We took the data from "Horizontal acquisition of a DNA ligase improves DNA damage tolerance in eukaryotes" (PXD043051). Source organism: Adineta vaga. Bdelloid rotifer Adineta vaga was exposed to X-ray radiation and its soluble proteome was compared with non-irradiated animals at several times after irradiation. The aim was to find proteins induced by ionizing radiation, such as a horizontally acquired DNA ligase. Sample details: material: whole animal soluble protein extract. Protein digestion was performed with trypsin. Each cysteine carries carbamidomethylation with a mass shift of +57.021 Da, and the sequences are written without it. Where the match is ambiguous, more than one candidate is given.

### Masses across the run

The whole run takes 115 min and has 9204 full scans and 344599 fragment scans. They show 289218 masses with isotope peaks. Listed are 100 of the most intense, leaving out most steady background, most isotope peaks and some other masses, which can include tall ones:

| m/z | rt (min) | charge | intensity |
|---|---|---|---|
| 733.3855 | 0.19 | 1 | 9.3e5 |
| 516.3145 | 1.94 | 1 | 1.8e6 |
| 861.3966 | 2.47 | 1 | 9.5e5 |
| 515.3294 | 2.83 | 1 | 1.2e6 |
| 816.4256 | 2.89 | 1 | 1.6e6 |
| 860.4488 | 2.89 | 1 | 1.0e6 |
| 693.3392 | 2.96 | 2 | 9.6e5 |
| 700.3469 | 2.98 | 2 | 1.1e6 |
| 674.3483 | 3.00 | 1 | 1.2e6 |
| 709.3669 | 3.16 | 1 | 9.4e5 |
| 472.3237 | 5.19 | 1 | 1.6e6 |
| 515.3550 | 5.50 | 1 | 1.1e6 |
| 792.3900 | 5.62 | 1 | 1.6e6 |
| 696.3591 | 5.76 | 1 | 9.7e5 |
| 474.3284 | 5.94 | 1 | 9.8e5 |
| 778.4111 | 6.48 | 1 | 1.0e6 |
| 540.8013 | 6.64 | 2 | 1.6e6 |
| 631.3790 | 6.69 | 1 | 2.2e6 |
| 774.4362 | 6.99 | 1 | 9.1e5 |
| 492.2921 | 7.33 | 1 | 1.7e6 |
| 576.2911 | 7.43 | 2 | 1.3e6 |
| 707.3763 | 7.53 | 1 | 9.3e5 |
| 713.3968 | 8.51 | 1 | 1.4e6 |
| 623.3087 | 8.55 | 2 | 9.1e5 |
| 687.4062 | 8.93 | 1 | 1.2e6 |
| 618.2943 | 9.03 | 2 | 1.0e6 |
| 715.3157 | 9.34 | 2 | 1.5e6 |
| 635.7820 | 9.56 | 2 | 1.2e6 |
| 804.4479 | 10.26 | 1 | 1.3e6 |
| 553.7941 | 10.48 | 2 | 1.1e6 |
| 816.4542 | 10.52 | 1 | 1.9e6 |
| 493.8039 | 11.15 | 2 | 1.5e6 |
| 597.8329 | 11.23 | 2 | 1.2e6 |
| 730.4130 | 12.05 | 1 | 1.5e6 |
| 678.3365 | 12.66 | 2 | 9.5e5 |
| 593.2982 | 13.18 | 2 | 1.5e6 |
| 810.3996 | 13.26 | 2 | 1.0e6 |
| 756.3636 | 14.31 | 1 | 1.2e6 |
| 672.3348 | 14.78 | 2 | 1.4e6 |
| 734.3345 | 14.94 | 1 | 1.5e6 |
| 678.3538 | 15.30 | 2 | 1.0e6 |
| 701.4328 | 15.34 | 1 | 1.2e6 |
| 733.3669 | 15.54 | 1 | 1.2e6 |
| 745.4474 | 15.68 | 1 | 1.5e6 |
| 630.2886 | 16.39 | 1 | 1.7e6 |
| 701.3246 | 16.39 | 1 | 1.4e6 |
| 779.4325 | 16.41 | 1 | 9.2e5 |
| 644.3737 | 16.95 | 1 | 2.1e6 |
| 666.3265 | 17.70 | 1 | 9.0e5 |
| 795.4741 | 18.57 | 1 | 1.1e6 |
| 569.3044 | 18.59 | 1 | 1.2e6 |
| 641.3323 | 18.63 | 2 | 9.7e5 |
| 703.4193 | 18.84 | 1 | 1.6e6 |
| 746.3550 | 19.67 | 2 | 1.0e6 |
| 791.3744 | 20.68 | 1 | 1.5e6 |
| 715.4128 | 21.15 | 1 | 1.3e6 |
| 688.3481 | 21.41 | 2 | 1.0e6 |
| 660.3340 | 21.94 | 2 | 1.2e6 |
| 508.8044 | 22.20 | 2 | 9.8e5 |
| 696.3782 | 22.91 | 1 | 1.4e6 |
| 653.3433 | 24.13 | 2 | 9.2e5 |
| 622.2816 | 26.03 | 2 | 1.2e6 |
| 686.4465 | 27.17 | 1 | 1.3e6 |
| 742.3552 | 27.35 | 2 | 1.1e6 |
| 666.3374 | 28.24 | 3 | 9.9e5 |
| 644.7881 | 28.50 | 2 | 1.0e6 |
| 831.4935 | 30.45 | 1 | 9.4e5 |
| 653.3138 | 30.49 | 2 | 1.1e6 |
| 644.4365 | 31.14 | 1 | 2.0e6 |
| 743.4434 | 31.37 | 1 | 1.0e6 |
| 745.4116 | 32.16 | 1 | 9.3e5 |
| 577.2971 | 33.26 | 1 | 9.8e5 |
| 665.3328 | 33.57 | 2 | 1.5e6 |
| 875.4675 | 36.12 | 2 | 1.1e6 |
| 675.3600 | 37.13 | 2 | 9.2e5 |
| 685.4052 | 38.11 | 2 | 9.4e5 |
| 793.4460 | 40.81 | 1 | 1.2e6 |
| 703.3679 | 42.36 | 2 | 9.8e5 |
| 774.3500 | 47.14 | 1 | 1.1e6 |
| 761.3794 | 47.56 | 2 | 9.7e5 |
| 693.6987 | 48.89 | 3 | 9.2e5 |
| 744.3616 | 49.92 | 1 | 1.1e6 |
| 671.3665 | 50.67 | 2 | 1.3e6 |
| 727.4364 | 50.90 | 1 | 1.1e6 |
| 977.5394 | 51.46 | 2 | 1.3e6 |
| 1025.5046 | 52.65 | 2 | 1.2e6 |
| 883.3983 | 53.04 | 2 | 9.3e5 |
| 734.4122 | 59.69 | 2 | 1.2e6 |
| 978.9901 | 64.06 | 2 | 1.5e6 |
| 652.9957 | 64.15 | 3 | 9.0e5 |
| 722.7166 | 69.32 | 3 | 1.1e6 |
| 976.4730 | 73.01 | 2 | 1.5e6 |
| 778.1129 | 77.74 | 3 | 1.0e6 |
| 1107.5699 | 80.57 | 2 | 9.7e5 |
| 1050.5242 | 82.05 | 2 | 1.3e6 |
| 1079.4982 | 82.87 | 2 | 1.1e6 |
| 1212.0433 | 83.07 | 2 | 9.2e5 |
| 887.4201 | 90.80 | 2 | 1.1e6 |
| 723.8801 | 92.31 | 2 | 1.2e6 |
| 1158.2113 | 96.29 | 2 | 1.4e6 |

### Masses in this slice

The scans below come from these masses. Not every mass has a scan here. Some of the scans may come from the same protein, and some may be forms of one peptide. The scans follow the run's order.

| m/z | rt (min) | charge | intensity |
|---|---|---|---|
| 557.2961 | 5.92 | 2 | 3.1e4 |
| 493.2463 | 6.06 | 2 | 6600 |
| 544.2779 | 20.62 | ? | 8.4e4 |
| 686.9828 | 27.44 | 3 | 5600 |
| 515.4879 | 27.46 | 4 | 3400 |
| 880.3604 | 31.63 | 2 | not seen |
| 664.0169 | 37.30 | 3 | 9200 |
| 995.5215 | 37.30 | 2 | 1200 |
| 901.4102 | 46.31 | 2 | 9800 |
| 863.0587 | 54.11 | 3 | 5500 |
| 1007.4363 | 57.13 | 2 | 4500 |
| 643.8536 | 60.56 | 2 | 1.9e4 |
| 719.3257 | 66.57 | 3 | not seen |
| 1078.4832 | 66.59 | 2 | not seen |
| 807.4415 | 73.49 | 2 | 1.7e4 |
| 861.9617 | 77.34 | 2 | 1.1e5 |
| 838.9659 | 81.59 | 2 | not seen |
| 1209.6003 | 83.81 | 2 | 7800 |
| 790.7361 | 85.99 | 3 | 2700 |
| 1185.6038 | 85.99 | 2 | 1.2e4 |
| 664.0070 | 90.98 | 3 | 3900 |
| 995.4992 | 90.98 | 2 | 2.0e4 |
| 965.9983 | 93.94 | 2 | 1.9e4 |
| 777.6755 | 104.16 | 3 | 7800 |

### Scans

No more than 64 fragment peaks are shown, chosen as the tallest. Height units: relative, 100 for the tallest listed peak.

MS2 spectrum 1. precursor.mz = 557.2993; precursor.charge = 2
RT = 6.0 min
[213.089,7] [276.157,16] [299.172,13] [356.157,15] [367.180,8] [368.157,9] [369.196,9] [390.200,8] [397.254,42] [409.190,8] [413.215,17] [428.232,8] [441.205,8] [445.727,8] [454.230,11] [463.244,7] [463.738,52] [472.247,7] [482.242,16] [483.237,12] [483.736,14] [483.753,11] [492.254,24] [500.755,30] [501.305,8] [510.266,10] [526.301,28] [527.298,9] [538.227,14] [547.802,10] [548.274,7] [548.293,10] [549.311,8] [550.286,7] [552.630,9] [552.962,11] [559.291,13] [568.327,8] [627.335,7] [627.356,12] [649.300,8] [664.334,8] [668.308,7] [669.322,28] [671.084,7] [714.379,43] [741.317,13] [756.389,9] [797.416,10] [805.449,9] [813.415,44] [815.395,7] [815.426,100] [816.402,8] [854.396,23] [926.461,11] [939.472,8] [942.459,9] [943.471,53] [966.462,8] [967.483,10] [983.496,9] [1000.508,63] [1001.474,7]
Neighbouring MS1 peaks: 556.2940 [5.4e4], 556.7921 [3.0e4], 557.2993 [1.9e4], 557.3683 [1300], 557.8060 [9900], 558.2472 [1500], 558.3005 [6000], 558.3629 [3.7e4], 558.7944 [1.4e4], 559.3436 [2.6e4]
Rank 1: IGQTSTEHLK, probability 0.99
Peak annotations: 299.172 b3 | 368.157 internal TEH | 397.254 y3 | 463.244 y8-H2O++ | 463.738 y8-NH3++ | 472.247 y8++ | 500.755 y9++ | 526.301 y4 | 548.293 prec-H2O++ | 627.356 y5 | 714.379 y6 | 797.416 y7-H2O | 815.426 y7 | 854.396 b8 | 926.461 y8-NH3 | 943.471 y8 | 967.483 b9 | 983.496 y9-NH3 | 1000.508 y9

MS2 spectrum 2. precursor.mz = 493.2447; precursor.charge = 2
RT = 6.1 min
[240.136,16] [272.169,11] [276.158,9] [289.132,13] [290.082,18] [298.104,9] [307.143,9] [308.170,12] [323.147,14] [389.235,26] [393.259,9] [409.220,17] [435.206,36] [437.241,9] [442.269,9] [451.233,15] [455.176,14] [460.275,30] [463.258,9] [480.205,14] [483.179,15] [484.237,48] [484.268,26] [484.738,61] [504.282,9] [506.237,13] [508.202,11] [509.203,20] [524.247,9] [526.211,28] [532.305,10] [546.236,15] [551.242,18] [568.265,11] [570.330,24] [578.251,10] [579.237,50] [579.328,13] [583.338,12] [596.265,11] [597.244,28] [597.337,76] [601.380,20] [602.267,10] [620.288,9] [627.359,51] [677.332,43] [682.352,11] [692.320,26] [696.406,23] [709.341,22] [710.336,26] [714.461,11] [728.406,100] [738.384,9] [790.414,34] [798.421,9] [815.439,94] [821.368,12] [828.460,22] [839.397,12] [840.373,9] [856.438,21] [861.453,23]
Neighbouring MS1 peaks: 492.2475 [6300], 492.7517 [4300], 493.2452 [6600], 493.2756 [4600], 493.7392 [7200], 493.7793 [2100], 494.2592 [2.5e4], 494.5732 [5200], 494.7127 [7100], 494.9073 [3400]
Rank 1: ECVHALEK, probability 0.99
Peak annotations: 276.158 y2 | 290.082 b2 | 389.235 y3 | 442.269 y4-H2O | 451.233 internal HALE | 460.275 y4 | 484.237 prec-H2O++ | 484.738 prec-NH3++ | 508.202 b4-H2O | 526.211 b4 | 579.237 b5-H2O | 579.328 y5-H2O | 597.244 b5 | 597.337 y5 | 692.320 b6-H2O | 696.406 y6 | 710.336 b6 | 821.368 b7-H2O | 839.397 y7-NH3 | 856.438 y7

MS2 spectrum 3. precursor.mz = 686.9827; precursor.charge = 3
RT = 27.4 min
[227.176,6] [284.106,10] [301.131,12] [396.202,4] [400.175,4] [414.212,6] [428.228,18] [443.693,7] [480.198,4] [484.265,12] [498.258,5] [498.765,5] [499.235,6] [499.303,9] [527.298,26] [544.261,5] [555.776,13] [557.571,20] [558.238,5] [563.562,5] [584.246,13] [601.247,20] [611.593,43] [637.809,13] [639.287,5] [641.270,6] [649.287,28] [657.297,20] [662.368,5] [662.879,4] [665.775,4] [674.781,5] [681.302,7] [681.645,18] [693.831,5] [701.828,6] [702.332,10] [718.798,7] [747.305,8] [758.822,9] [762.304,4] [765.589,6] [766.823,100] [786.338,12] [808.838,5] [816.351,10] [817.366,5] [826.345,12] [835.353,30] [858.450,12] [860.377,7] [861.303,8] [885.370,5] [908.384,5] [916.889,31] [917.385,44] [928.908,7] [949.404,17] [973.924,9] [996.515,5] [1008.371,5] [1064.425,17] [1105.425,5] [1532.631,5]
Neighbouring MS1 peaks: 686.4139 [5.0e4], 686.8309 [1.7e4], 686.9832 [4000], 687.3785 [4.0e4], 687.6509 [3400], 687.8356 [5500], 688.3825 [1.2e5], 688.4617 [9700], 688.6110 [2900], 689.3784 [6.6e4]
Rank 1: IIYHPSFHDYENDSHGK, probability 0.99
Peak annotations: 227.176 b2 | 301.131 internal YH | 414.212 internal IYH | 428.228 y4 | 498.258 b8++ | 499.303 a4 | 527.298 b4 | 555.776 b9++ | 584.246 internal PSFHD | 601.247 y10++ | 611.593 y15+++ | 639.287 y6-H2O | 649.287 y16+++ | 657.297 y6 | 665.775 y11-H2O++ | 674.781 y11++ | 681.302 prec-NH3+++ | 701.828 b11++ | 766.823 y13++ | 786.338 y7 | 816.351 b13++ | 826.345 y14-H2O++ | 835.353 y14++ | 858.450 b7 | 916.889 y15++ | 917.385 y15++ iso1 | 949.404 y8 | 1064.425 y9 | 1532.631 y13

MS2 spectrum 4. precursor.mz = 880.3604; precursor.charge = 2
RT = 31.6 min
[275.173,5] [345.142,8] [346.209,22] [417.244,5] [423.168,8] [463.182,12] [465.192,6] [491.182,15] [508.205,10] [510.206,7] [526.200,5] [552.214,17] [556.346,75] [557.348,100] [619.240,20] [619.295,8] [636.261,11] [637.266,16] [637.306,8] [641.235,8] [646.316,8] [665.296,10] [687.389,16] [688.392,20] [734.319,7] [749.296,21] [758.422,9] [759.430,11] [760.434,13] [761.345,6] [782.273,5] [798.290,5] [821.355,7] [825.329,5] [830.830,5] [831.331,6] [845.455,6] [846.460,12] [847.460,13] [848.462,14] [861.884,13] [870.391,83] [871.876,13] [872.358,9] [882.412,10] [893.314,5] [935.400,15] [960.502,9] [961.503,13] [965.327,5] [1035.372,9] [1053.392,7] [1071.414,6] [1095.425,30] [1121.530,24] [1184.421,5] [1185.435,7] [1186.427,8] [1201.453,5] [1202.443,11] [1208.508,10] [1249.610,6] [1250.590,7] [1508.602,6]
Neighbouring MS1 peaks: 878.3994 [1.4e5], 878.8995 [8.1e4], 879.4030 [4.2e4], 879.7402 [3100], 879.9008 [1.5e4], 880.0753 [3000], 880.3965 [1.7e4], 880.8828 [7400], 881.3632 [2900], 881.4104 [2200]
Rank 1: VYCEICNSDVDEEK, probability 0.99
Peak annotations: 423.168 b3 | 552.214 b4 | 619.295 y5 | 637.306 a5 | 665.296 b5 | 734.319 y6 | 749.296 y12++ | 821.355 y7 | 825.329 b6 | 830.830 y13++ | 831.331 y13++ iso1 | 935.400 y8 | 1095.425 y9 | 1208.508 y10

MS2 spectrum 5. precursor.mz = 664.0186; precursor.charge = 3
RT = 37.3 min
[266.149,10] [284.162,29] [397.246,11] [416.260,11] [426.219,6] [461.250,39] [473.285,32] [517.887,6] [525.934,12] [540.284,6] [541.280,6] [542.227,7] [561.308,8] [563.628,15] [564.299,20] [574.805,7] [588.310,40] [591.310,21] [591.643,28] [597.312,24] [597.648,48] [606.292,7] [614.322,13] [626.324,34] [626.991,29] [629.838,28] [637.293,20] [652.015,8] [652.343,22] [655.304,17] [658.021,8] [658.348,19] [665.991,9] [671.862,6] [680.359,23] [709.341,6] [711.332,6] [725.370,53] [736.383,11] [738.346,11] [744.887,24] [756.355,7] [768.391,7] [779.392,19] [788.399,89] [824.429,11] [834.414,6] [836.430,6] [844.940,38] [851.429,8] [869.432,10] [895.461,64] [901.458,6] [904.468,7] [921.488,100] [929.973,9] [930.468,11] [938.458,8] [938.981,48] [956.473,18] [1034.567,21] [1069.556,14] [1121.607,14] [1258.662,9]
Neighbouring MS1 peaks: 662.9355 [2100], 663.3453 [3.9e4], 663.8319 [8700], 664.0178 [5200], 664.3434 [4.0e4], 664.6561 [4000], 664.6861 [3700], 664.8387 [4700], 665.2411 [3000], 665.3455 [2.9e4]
Rank 1: LSTLSETHSLPVHEGQVR, probability 0.99
Peak annotations: 284.162 b3-H2O | 397.246 b4-H2O | 426.219 b8-H2O++ | 461.250 y8++ | 561.308 y10++ | 563.628 y15+++ | 574.805 b11-H2O++ | 588.310 y5 | 597.312 y16+++ | 597.648 y16+++ iso1 | 626.324 y17+++ | 629.838 y11++ | 658.021 prec-H2O+++ | 658.348 prec-NH3+++ | 680.359 y12++ | 725.370 y6 | 744.887 y13++ | 779.392 y14-H2O++ | 788.399 y14++ | 824.429 y7 | 836.430 y15-NH3++ | 844.940 y15++ | 851.429 b8-H2O | 869.432 b8 | 895.461 y16++ | 904.468 y8-NH3 | 921.488 y8 | 929.973 y17-H2O++ | 930.468 y17-NH3++ | 938.458 b9-H2O | 938.981 y17++ | 956.473 b9 | 1034.567 y9 | 1069.556 b10 | 1121.607 y10 | 1258.662 y11

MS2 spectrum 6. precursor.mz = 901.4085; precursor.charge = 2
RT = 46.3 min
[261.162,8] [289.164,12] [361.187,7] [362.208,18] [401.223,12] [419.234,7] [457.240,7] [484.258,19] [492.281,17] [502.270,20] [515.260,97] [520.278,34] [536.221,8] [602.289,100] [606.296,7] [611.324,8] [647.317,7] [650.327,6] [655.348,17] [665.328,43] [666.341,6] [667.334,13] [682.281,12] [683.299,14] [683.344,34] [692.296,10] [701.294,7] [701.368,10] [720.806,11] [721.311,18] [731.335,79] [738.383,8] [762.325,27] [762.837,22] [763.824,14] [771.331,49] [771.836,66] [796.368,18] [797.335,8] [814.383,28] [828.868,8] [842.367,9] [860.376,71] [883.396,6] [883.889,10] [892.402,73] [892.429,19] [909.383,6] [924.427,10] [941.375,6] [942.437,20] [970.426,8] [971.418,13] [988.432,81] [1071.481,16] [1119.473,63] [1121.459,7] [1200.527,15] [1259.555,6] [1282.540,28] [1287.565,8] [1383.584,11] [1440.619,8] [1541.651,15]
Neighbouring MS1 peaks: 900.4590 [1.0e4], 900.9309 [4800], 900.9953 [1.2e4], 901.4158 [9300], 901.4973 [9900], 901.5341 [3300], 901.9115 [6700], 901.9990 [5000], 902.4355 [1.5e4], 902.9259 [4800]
Rank 1: FLTGTYMQEESPEGGR, probability 0.99
Peak annotations: 261.162 b2 | 289.164 y3 | 362.208 b3 | 401.223 b4-H2O | 419.234 b4 | 492.281 a5 | 502.270 b5-H2O | 515.260 y5 | 520.278 b5 | 602.289 y6 | 655.348 a6 | 665.328 b6-H2O | 683.299 y12-H2O++ | 683.344 b6 | 692.296 y12++ | 720.806 y13++ | 721.311 y13++ iso1 | 731.335 y7 | 762.325 y14-H2O++ | 771.331 y14++ | 771.836 y14++ iso1 | 796.368 b7-H2O | 814.383 b7 | 842.367 y8-H2O | 860.376 y8 | 892.402 prec-H2O++ | 924.427 b8-H2O | 942.437 b8 | 970.426 y9-H2O | 971.418 y9-NH3 | 988.432 y9 | 1071.481 b9 | 1119.473 y10 | 1200.527 b10 | 1282.540 y11 | 1287.565 b11 | 1383.584 y12 | 1440.619 y13 | 1541.651 y14

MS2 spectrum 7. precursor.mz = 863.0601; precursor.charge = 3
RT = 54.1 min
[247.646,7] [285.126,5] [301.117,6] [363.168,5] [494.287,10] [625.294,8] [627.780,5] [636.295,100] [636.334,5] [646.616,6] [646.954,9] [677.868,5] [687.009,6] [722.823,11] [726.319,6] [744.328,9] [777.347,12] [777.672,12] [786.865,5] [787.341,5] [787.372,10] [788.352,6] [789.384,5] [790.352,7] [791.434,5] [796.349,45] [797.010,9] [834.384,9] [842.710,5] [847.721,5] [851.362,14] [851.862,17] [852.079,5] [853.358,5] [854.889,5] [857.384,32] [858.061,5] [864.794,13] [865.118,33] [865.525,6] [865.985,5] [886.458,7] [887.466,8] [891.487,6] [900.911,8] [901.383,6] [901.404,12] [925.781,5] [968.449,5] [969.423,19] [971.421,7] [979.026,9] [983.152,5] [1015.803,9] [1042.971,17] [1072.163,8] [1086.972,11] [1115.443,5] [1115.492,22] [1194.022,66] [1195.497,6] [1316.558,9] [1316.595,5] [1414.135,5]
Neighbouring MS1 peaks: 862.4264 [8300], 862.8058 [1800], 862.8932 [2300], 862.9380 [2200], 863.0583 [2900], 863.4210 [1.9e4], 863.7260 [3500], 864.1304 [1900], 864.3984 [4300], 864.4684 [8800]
Rank 1: SIGTGSFHVED[+14.0157]GDPYCLEDYRR, probability 0.15; or SIGTGSFHVEDGD[+14.0157]PYCLEDYRR, probability 0.15; or SIGTGSFHVE[+14.0157]DGDPYCLEDYRR, probability 0.10
Positional isomers that this scan does not fully resolve.
Peak annotations, taking the likeliest candidate: 247.646 y3++ | 494.287 y3 | 627.780 y9-NH3++ | 636.295 y9++ | 777.347 y19+++ | 787.372 b8 | 796.349 y20+++ | 851.362 y13++ | 851.862 y13++ iso1 | 857.384 prec-NH3+++ | 886.458 b9 | 887.466 b9 iso1 | 900.911 y14++ | 969.423 y15++ | 1042.971 y16++ | 1194.022 y20++ | 1316.558 b13

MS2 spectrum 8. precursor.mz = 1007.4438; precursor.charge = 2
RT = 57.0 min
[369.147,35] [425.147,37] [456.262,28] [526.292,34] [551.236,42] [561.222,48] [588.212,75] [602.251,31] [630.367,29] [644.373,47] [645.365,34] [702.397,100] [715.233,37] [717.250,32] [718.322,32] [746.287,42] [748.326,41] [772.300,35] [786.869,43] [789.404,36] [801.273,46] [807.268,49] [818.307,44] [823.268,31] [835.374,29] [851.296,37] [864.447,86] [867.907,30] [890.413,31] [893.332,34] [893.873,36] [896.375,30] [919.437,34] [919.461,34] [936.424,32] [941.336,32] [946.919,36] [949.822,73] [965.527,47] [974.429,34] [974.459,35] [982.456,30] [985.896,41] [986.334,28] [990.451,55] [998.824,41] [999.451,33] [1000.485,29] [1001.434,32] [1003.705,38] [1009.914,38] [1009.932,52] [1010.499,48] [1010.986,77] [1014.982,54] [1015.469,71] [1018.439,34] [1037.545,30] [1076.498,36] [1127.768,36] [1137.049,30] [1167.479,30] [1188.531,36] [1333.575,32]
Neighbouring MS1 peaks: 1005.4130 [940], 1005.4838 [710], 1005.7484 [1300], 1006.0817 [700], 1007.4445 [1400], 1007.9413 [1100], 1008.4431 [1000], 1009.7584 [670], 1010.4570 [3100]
Rank 1: CTYYETCATYGLNVE[+14.0157]R, probability 0.35
Peak annotations: 425.147 b3 | 588.212 b4 | 644.373 y5 | 717.250 b5 | 818.307 b6 | 864.447 y7 | 867.907 y14-H2O++

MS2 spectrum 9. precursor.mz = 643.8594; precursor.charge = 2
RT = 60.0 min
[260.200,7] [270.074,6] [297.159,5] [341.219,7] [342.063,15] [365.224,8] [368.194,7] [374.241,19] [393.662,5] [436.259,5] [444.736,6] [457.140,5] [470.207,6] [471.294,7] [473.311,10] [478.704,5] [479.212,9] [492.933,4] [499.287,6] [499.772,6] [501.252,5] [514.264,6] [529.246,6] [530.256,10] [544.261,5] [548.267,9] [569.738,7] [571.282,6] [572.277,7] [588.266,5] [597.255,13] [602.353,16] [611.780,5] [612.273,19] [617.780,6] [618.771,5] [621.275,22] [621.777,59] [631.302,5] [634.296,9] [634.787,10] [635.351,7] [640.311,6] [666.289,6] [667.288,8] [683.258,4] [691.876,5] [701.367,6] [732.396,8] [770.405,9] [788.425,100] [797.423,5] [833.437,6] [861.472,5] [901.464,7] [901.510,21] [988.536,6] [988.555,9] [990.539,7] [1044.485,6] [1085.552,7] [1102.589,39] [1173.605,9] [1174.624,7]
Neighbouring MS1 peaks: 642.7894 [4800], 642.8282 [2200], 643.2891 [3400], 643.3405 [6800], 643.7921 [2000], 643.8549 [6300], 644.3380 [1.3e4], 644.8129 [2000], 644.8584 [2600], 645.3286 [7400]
Rank 1: LANSIWEVNIK, probability 0.99
Peak annotations: 260.200 y2 | 368.194 b4-H2O | 374.241 y3 | 471.294 a5 | 473.311 y4 | 499.287 b5 | 602.353 y5 | 635.351 prec-NH3++ | 770.405 y6-H2O | 788.425 y6 | 901.510 y7 | 988.555 y8 | 1085.552 y9-NH3 | 1102.589 y9 | 1173.605 y10

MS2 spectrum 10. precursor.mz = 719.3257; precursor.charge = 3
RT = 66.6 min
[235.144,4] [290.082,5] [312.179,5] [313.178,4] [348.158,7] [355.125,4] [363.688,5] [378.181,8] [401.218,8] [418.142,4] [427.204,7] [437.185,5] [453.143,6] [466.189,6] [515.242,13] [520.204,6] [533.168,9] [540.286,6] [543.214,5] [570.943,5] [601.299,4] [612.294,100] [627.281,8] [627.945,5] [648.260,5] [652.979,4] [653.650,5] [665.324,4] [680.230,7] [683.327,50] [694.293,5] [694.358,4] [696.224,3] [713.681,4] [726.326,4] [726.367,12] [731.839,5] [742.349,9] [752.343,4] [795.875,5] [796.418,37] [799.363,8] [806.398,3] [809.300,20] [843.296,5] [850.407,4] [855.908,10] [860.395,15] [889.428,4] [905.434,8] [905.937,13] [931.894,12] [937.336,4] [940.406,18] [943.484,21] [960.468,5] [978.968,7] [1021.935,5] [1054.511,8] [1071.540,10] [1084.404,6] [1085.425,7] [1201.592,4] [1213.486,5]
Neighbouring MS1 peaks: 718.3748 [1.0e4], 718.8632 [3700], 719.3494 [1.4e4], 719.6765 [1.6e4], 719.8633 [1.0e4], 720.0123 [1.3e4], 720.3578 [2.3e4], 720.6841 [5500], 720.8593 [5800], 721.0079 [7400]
Rank 1: LYCEQDFEQFLAPHCAK, probability 0.99
Peak annotations: 290.082 internal CE | 378.181 y3 | 418.142 internal CEQ | 437.185 b3 | 453.143 internal YCE | 466.189 internal APHC | 515.242 y4 | 520.204 internal EQDF | 533.168 internal CEQD | 612.294 y5 | 665.324 y11-H2O++ | 683.327 y6 | 694.293 b5 | 731.839 y12++ | 795.875 y13++ | 796.418 y7 | 860.395 y14++ | 931.894 y15-NH3++ | 940.406 y15++ | 943.484 y8 | 1021.935 y16++ | 1054.511 y9-NH3 | 1071.540 y9 | 1085.425 b8 | 1213.486 b9

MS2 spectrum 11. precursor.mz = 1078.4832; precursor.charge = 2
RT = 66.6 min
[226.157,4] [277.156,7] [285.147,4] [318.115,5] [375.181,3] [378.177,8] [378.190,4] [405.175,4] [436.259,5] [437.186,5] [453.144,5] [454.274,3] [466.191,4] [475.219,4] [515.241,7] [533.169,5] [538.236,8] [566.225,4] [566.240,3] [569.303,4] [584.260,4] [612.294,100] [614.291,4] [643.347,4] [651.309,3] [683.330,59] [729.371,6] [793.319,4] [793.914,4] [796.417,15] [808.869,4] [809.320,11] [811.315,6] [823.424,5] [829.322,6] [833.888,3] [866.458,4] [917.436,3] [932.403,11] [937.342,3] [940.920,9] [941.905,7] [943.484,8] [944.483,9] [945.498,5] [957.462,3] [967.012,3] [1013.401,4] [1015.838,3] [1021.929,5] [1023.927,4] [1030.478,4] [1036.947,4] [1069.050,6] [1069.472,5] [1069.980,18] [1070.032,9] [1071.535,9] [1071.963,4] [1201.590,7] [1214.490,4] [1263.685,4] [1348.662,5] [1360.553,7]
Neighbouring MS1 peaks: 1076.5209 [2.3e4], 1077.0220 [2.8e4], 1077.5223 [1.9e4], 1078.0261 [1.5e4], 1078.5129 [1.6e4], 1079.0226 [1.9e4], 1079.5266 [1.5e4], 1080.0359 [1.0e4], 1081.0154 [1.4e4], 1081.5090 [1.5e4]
The same neutral mass as scan 10, in a different charge state and at about the same time. The peaks in common include scan 10's y3, y4, y5, y6, y7, y8, y9 and y16++.
Rank 1: LYCEQDFEQFLAPHCAK, probability 0.99
Peak annotations: 277.156 b2 | 378.177 y3 | 405.175 internal FEQ | 437.186 b3 | 453.144 internal YCE | 515.241 y4 | 533.169 internal CEQD | 538.236 a4 | 566.225 b4 | 612.294 y5 | 683.330 y6 | 796.417 y7 | 809.320 b6 | 943.484 y8 | 944.483 y8 iso1 | 1021.929 y16++ | 1069.472 prec-H2O++ | 1069.980 prec-NH3++ | 1071.535 y9 | 1360.553 b10

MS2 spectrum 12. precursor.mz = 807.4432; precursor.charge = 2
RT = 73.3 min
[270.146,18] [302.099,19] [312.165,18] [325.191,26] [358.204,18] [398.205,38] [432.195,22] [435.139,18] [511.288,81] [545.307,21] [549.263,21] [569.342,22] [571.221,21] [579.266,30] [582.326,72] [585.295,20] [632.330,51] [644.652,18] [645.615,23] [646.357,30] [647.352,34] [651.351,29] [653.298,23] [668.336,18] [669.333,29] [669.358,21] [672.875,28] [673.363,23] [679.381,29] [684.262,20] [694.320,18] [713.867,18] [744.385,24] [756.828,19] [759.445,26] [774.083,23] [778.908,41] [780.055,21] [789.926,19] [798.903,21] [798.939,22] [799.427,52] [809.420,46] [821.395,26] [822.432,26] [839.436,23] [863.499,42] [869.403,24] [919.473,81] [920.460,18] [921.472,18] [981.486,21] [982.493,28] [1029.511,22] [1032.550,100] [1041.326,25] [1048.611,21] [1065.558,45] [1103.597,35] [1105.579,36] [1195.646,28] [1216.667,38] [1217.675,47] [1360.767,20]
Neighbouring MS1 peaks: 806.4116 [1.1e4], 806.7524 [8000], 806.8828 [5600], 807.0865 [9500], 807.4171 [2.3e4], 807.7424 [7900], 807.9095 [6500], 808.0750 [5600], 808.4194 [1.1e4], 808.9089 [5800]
Rank 1: TPAQLALCLTQLER, probability 0.99
Peak annotations: 270.146 b3 | 398.205 b4 | 511.288 b5 | 545.307 y4 | 582.326 b6 | 646.357 y5 | 672.875 y11++ | 759.445 y6 | 798.939 prec-NH3++ | 919.473 y7 | 1032.550 y8 | 1103.597 y9 | 1216.667 y10 | 1217.675 y10 iso1

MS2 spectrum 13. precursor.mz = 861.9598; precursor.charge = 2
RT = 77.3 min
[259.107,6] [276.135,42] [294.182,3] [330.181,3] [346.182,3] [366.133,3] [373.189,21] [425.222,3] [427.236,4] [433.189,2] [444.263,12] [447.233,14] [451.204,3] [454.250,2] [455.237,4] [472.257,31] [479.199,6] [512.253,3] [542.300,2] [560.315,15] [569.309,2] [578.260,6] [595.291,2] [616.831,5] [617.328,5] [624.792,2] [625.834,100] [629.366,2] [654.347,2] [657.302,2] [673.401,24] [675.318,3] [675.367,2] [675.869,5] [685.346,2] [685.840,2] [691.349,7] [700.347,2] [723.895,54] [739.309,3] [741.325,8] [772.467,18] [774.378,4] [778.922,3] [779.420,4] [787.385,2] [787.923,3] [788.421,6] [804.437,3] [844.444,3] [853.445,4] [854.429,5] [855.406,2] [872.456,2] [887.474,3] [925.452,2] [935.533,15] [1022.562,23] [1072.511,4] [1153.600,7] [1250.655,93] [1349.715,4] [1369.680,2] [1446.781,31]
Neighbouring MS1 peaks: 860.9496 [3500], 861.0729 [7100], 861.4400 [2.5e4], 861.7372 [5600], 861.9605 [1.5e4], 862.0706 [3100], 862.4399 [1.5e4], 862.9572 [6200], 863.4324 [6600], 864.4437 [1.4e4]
Rank 1: unidentified

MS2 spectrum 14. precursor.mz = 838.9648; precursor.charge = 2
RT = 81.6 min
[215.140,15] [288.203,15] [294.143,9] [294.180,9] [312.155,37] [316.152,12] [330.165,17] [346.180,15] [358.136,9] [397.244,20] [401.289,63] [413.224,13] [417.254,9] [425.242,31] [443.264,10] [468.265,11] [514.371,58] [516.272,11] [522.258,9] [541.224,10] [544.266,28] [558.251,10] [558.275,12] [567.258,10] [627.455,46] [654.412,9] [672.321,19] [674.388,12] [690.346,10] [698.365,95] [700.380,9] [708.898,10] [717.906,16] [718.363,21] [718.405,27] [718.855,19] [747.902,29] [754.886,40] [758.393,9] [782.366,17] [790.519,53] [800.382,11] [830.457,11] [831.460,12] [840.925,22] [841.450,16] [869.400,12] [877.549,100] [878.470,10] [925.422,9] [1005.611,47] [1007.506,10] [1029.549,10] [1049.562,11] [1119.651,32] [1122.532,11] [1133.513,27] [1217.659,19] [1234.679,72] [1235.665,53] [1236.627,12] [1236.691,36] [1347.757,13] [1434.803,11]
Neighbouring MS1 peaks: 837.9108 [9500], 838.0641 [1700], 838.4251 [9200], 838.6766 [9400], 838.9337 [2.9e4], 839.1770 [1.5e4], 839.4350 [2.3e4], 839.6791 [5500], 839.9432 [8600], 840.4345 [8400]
Rank 1: EISIDNQSYLLLIR, probability 0.99
Peak annotations: 215.140 a2 | 288.203 y2 | 312.155 b3-H2O | 316.152 internal SID | 330.165 b3 | 358.136 internal DNQ | 401.289 y3 | 425.242 b4-H2O | 514.371 y4 | 558.275 b5 | 627.455 y5 | 672.321 b6 | 674.388 y11++ | 708.898 y12-H2O++ | 717.906 y12++ | 718.405 y12++ iso1 | 782.366 b7-H2O | 790.519 y6 | 800.382 b7 | 830.457 prec-NH3++ | 869.400 b8-H2O | 877.549 y7 | 1005.611 y8 | 1119.651 y9 | 1217.659 y10-NH3 | 1234.679 y10 | 1347.757 y11 | 1434.803 y12

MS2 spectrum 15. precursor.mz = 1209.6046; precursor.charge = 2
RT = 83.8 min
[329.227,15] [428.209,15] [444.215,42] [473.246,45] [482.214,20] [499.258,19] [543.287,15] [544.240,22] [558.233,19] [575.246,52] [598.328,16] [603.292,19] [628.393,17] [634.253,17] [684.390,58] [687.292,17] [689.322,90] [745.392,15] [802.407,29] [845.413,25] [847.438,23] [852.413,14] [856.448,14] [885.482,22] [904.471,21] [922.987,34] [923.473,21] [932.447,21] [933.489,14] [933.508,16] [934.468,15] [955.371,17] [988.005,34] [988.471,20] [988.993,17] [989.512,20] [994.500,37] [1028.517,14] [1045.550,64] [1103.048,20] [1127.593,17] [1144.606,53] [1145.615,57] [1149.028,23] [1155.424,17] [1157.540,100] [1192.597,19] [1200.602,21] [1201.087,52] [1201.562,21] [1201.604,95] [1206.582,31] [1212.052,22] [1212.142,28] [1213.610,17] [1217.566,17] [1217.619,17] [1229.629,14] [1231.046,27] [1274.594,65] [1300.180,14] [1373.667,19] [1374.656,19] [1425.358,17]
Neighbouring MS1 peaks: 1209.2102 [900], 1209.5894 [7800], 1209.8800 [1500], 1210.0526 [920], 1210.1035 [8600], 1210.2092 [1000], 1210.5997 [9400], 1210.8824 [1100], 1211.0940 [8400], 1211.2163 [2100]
Rank 1: NITDMPFILVGTQDAISESNPR, probability 0.90
Peak annotations: 444.215 b4 | 473.246 y4 | 558.233 b5-NH3 | 575.246 b5 | 689.322 y6 | 802.407 y7 | 932.447 b8 | 988.005 y18++ | 988.471 y9 | 1028.517 b9-NH3 | 1045.550 b9 | 1127.593 b10-NH3 | 1144.606 b10 | 1145.615 b10 iso1 | 1200.602 prec-H2O++ | 1201.087 prec-NH3++ | 1217.566 y11 | 1274.594 y12 | 1373.667 y13

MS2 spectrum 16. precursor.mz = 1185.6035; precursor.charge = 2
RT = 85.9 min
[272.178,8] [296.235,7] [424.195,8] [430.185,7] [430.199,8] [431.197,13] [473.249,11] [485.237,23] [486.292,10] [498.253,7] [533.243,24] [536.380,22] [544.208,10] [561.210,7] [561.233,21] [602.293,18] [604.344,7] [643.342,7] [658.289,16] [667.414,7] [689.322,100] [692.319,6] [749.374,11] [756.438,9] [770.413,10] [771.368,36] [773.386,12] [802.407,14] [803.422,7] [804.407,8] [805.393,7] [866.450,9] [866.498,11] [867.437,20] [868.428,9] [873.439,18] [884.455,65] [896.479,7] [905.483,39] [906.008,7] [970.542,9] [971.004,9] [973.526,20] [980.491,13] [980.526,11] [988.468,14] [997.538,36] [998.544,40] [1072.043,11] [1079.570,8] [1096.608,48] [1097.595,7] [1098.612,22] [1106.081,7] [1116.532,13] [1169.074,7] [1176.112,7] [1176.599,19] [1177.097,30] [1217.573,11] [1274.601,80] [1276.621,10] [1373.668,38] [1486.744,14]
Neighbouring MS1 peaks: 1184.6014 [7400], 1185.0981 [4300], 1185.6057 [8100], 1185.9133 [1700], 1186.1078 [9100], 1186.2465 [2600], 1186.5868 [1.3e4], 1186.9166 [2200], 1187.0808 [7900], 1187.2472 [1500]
Rank 1: NISDMPLILVGTQDAISESNPR, probability 0.99
Peak annotations: 430.199 b4 | 473.249 y4 | 533.243 a5 | 536.380 internal PLILV | 544.208 b5-NH3 | 561.233 b5 | 602.293 y5 | 658.289 b6 | 689.322 y6 | 771.368 b7 | 802.407 y7 | 866.450 b8-H2O | 867.437 b8-NH3 | 873.439 y8 | 884.455 b8 | 896.479 y17-H2O++ | 905.483 y17++ | 971.004 y18++ | 980.526 b9-NH3 | 988.468 y9 | 997.538 b9 | 998.544 b9 iso1 | 1072.043 y20++ | 1079.570 b10-NH3 | 1096.608 b10 | 1116.532 y10 | 1176.599 prec-H2O++ | 1177.097 prec-NH3++ | 1217.573 y11 | 1274.601 y12 | 1373.668 y13 | 1486.744 y14

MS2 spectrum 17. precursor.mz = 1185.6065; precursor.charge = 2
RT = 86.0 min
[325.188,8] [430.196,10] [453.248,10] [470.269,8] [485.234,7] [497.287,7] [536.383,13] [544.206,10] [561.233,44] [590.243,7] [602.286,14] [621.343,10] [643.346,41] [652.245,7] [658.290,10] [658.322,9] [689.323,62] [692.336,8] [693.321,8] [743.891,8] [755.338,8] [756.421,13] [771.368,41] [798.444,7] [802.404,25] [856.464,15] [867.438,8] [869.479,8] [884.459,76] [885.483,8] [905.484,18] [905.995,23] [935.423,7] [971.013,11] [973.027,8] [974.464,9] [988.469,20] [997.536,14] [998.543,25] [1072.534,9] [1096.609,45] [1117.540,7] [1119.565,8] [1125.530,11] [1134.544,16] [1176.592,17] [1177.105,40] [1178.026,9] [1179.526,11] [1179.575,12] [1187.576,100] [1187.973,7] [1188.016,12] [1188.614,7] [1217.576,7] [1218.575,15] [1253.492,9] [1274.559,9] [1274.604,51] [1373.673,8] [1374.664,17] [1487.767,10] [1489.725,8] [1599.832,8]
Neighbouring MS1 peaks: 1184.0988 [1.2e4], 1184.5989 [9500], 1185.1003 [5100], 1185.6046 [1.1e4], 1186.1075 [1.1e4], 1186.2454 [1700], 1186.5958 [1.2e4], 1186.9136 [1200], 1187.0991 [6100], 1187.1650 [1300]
Same precursor as scan 16 and at about the same time. Shared peaks include that scan's y6, y7, y9, y11, y12, y13, y17++ and y18++.
Rank 1: NISDMPLILVGTQDAISESNPR, probability 0.99
Peak annotations: 430.196 b4 | 536.383 internal PLILV | 544.206 b5-NH3 | 561.233 b5 | 602.286 y5 | 658.290 b6 | 689.323 y6 | 743.891 y14++ | 771.368 b7 | 802.404 y7 | 856.464 a8 | 867.438 b8-NH3 | 884.459 b8 | 905.484 y17++ | 971.013 y18++ | 988.469 y9 | 997.536 b9 | 1096.609 b10 | 1119.565 y21-H2O++ | 1176.592 prec-H2O++ | 1177.105 prec-NH3++ | 1217.576 y11 | 1274.604 y12 | 1373.673 y13 | 1599.832 y15

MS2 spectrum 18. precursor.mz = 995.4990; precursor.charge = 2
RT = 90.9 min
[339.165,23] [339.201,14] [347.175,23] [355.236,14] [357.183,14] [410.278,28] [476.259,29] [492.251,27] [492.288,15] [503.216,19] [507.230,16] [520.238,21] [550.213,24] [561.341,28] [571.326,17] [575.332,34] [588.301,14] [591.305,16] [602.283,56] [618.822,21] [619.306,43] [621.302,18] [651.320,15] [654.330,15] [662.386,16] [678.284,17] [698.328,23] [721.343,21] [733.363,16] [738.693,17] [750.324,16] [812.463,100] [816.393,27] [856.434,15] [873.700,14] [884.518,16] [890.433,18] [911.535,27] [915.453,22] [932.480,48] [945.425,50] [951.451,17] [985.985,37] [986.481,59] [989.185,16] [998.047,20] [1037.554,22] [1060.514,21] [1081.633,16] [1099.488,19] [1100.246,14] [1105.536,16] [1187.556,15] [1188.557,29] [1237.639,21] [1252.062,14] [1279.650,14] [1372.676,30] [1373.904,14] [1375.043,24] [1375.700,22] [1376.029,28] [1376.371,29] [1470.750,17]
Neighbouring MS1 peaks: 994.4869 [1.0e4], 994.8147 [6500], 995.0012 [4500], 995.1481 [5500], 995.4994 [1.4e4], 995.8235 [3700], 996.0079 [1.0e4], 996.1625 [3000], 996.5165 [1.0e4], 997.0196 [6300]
Rank 1: QIDYVLAELEYYDSIR, probability 0.90
Peak annotations: 339.165 b3-H2O | 357.183 b3 | 503.216 b4-NH3 | 520.238 b4 | 602.283 b5-NH3 | 619.306 b5 | 816.393 y6 | 915.453 b8-NH3 | 932.480 b8 | 945.425 y7 | 986.481 prec-H2O++ | 1187.556 y9 | 1470.750 y12

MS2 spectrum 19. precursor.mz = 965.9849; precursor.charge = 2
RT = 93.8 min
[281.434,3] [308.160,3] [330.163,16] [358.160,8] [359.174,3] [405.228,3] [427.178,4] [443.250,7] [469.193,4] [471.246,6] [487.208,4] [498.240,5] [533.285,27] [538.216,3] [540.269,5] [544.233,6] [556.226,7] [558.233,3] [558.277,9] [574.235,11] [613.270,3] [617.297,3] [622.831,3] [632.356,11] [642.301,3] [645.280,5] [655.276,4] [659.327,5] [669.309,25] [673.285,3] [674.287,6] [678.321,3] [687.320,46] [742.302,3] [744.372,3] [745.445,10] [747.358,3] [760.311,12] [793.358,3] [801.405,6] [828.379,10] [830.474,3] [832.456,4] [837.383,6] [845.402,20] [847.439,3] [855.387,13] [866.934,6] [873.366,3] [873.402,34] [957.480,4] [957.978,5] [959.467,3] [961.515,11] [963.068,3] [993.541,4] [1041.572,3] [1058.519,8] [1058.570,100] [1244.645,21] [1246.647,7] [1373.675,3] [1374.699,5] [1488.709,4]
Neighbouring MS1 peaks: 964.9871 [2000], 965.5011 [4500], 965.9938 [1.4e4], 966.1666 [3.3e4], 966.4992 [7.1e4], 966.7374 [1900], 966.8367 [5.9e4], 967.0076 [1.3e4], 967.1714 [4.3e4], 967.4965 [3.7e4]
Rank 1: SLELDEWPSELVQVMR, probability 0.99
Peak annotations: 330.163 b3 | 358.160 internal ELD | 359.174 internal QVM | 405.228 y3 | 443.250 b4 | 471.246 internal LELD | 487.208 internal ELDE | 533.285 y4 | 540.269 b5-H2O | 558.277 b5 | 622.831 y10++ | 632.356 y5 | 659.327 a6 | 669.309 b6-H2O | 687.320 b6 | 745.445 y6 | 801.405 y13++ | 845.402 a7 | 855.387 b7-H2O | 873.402 b7 | 957.480 prec-NH3++ | 957.978 prec-NH3++ iso1 | 961.515 y8 | 1058.570 y9 | 1244.645 y10 | 1373.675 y11 | 1488.709 y12

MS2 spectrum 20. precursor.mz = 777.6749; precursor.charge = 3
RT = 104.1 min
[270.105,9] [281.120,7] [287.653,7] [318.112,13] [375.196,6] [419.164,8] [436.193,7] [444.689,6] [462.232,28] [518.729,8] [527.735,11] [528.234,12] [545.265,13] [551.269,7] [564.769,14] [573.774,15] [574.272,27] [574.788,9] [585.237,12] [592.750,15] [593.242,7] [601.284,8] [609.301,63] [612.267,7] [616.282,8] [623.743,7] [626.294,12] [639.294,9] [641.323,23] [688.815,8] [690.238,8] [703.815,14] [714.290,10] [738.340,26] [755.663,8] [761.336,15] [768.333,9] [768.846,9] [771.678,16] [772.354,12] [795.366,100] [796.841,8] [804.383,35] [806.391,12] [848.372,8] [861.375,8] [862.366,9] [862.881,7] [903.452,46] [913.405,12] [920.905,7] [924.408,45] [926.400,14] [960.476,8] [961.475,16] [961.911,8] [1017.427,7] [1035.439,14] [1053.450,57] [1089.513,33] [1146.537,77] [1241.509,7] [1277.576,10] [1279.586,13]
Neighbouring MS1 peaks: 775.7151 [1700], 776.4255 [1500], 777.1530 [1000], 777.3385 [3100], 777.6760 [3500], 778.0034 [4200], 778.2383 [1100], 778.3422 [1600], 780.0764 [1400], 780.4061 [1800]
Rank 1: none found
Several fragments fit a peptide of similar m/z: AFVHWYVGEGMEEGEFSEAR [z=3] - 375.196 y3 | 462.232 y4 | 609.301 y5 | 641.323 b5 | 738.340 y6 | 795.366 y7 | 804.383 b6 | 903.452 b7 | 924.408 y8 | 960.476 b8 | 1053.450 y9 | 1089.513 b9 | 1146.537 b10 | 1241.509 y11 | 1277.576 b11

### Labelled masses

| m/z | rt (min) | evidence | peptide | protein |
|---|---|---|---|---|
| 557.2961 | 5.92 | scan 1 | IGQTSTEHLK | PDZ and LIM domain protein Zasp (A0A814CMV0) |
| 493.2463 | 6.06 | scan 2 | ECVHALEK | PDZ and LIM domain protein Zasp (A0A814CMV0) |
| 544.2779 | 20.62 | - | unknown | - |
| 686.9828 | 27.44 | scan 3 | IIYHPSFHDYENDSHGK | Uncharacterized protein (A0A814GYB5) |
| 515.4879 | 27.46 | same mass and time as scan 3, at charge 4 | IIYHPSFHDYENDSHGK | Uncharacterized protein (A0A814GYB5) |
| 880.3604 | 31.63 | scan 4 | VYCEICNSDVDEEK | Bromodomain adjacent to zinc finger domain protein 2B-like (A0A816BV35) |
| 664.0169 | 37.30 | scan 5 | LSTLSETHSLPVHEGQVR | Uncharacterized protein (A0A814GYB5) |
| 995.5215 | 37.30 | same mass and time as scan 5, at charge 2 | LSTLSETHSLPVHEGQVR | Uncharacterized protein (A0A814GYB5) |
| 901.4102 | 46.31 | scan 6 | FLTGTYMQEESPEGGR | Uncharacterized protein (A0A814GYB5) |
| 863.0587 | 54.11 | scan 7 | SIGTGSFHVED[+14.0157]GDPYCLEDYRR (only a guess) | a variant or close relative of PDZ and LIM domain protein Zasp (A0A814CMV0), if the peptide is right |
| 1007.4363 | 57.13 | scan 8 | CTYYETCATYGLNVE[+14.0157]R (only a guess) | Uncharacterized protein (A0A814GYB5), if the peptide is right |
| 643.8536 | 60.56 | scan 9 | LANSIWEVNIK | Uncharacterized protein (A0A814GYB5) |
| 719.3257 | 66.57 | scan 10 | LYCEQDFEQFLAPHCAK | PDZ and LIM domain protein Zasp (A0A814CMV0) |
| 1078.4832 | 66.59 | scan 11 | LYCEQDFEQFLAPHCAK | PDZ and LIM domain protein Zasp (A0A814CMV0) |
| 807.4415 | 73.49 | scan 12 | TPAQLALCLTQLER | Bromodomain adjacent to zinc finger domain protein 2B-like (A0A816BV35) |
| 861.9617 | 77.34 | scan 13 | unknown | - |
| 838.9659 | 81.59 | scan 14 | EISIDNQSYLLLIR | Uncharacterized protein (A0A814GYB5) |
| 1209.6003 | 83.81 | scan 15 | NITDMPFILVGTQDAISESNPR | a variant or close relative of Uncharacterized protein (A0A814GYB5) |
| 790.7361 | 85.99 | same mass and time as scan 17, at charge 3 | NISDMPLILVGTQDAISESNPR | Uncharacterized protein (A0A814GYB5) |
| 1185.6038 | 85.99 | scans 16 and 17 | NISDMPLILVGTQDAISESNPR | Uncharacterized protein (A0A814GYB5) |
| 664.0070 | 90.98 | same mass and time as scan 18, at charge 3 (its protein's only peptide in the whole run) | QIDYVLAELEYYDSIR | fumarate hydratase (A0A813VM43) (rests on one peptide) |
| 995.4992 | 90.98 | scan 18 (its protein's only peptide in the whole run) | QIDYVLAELEYYDSIR | fumarate hydratase (A0A813VM43) (rests on one peptide) |
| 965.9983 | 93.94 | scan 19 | SLELDEWPSELVQVMR | Uncharacterized protein (A0A814GYB5) |
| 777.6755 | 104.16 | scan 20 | unknown | - |

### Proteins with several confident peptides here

- Scans 1, 2, 10 and 11: 3 peptides of PDZ and LIM domain protein Zasp (BJG266_LOCUS12722, A0A814CMV0, Adineta steineri). These scans cover residues 59-68, 401-417 and 425-432 of its 528 residues. Scan 7 may belong here too.
- Scans 3, 5, 6, 9, 14, 15, 16, 17 and 19: 8 peptides of Uncharacterized protein (EDS130_LOCUS14980, A0A814GYB5, Adineta ricciae) or of its close relatives. Scan 8 may belong here too.
- Scans 4 and 12: 2 peptides of Bromodomain adjacent to zinc finger domain protein 2B-like (XAT740_LOCUS49459, A0A816BV35, Adineta ricciae). These scans cover residues 1461-1474 and 1485-1498 of its 1851 residues.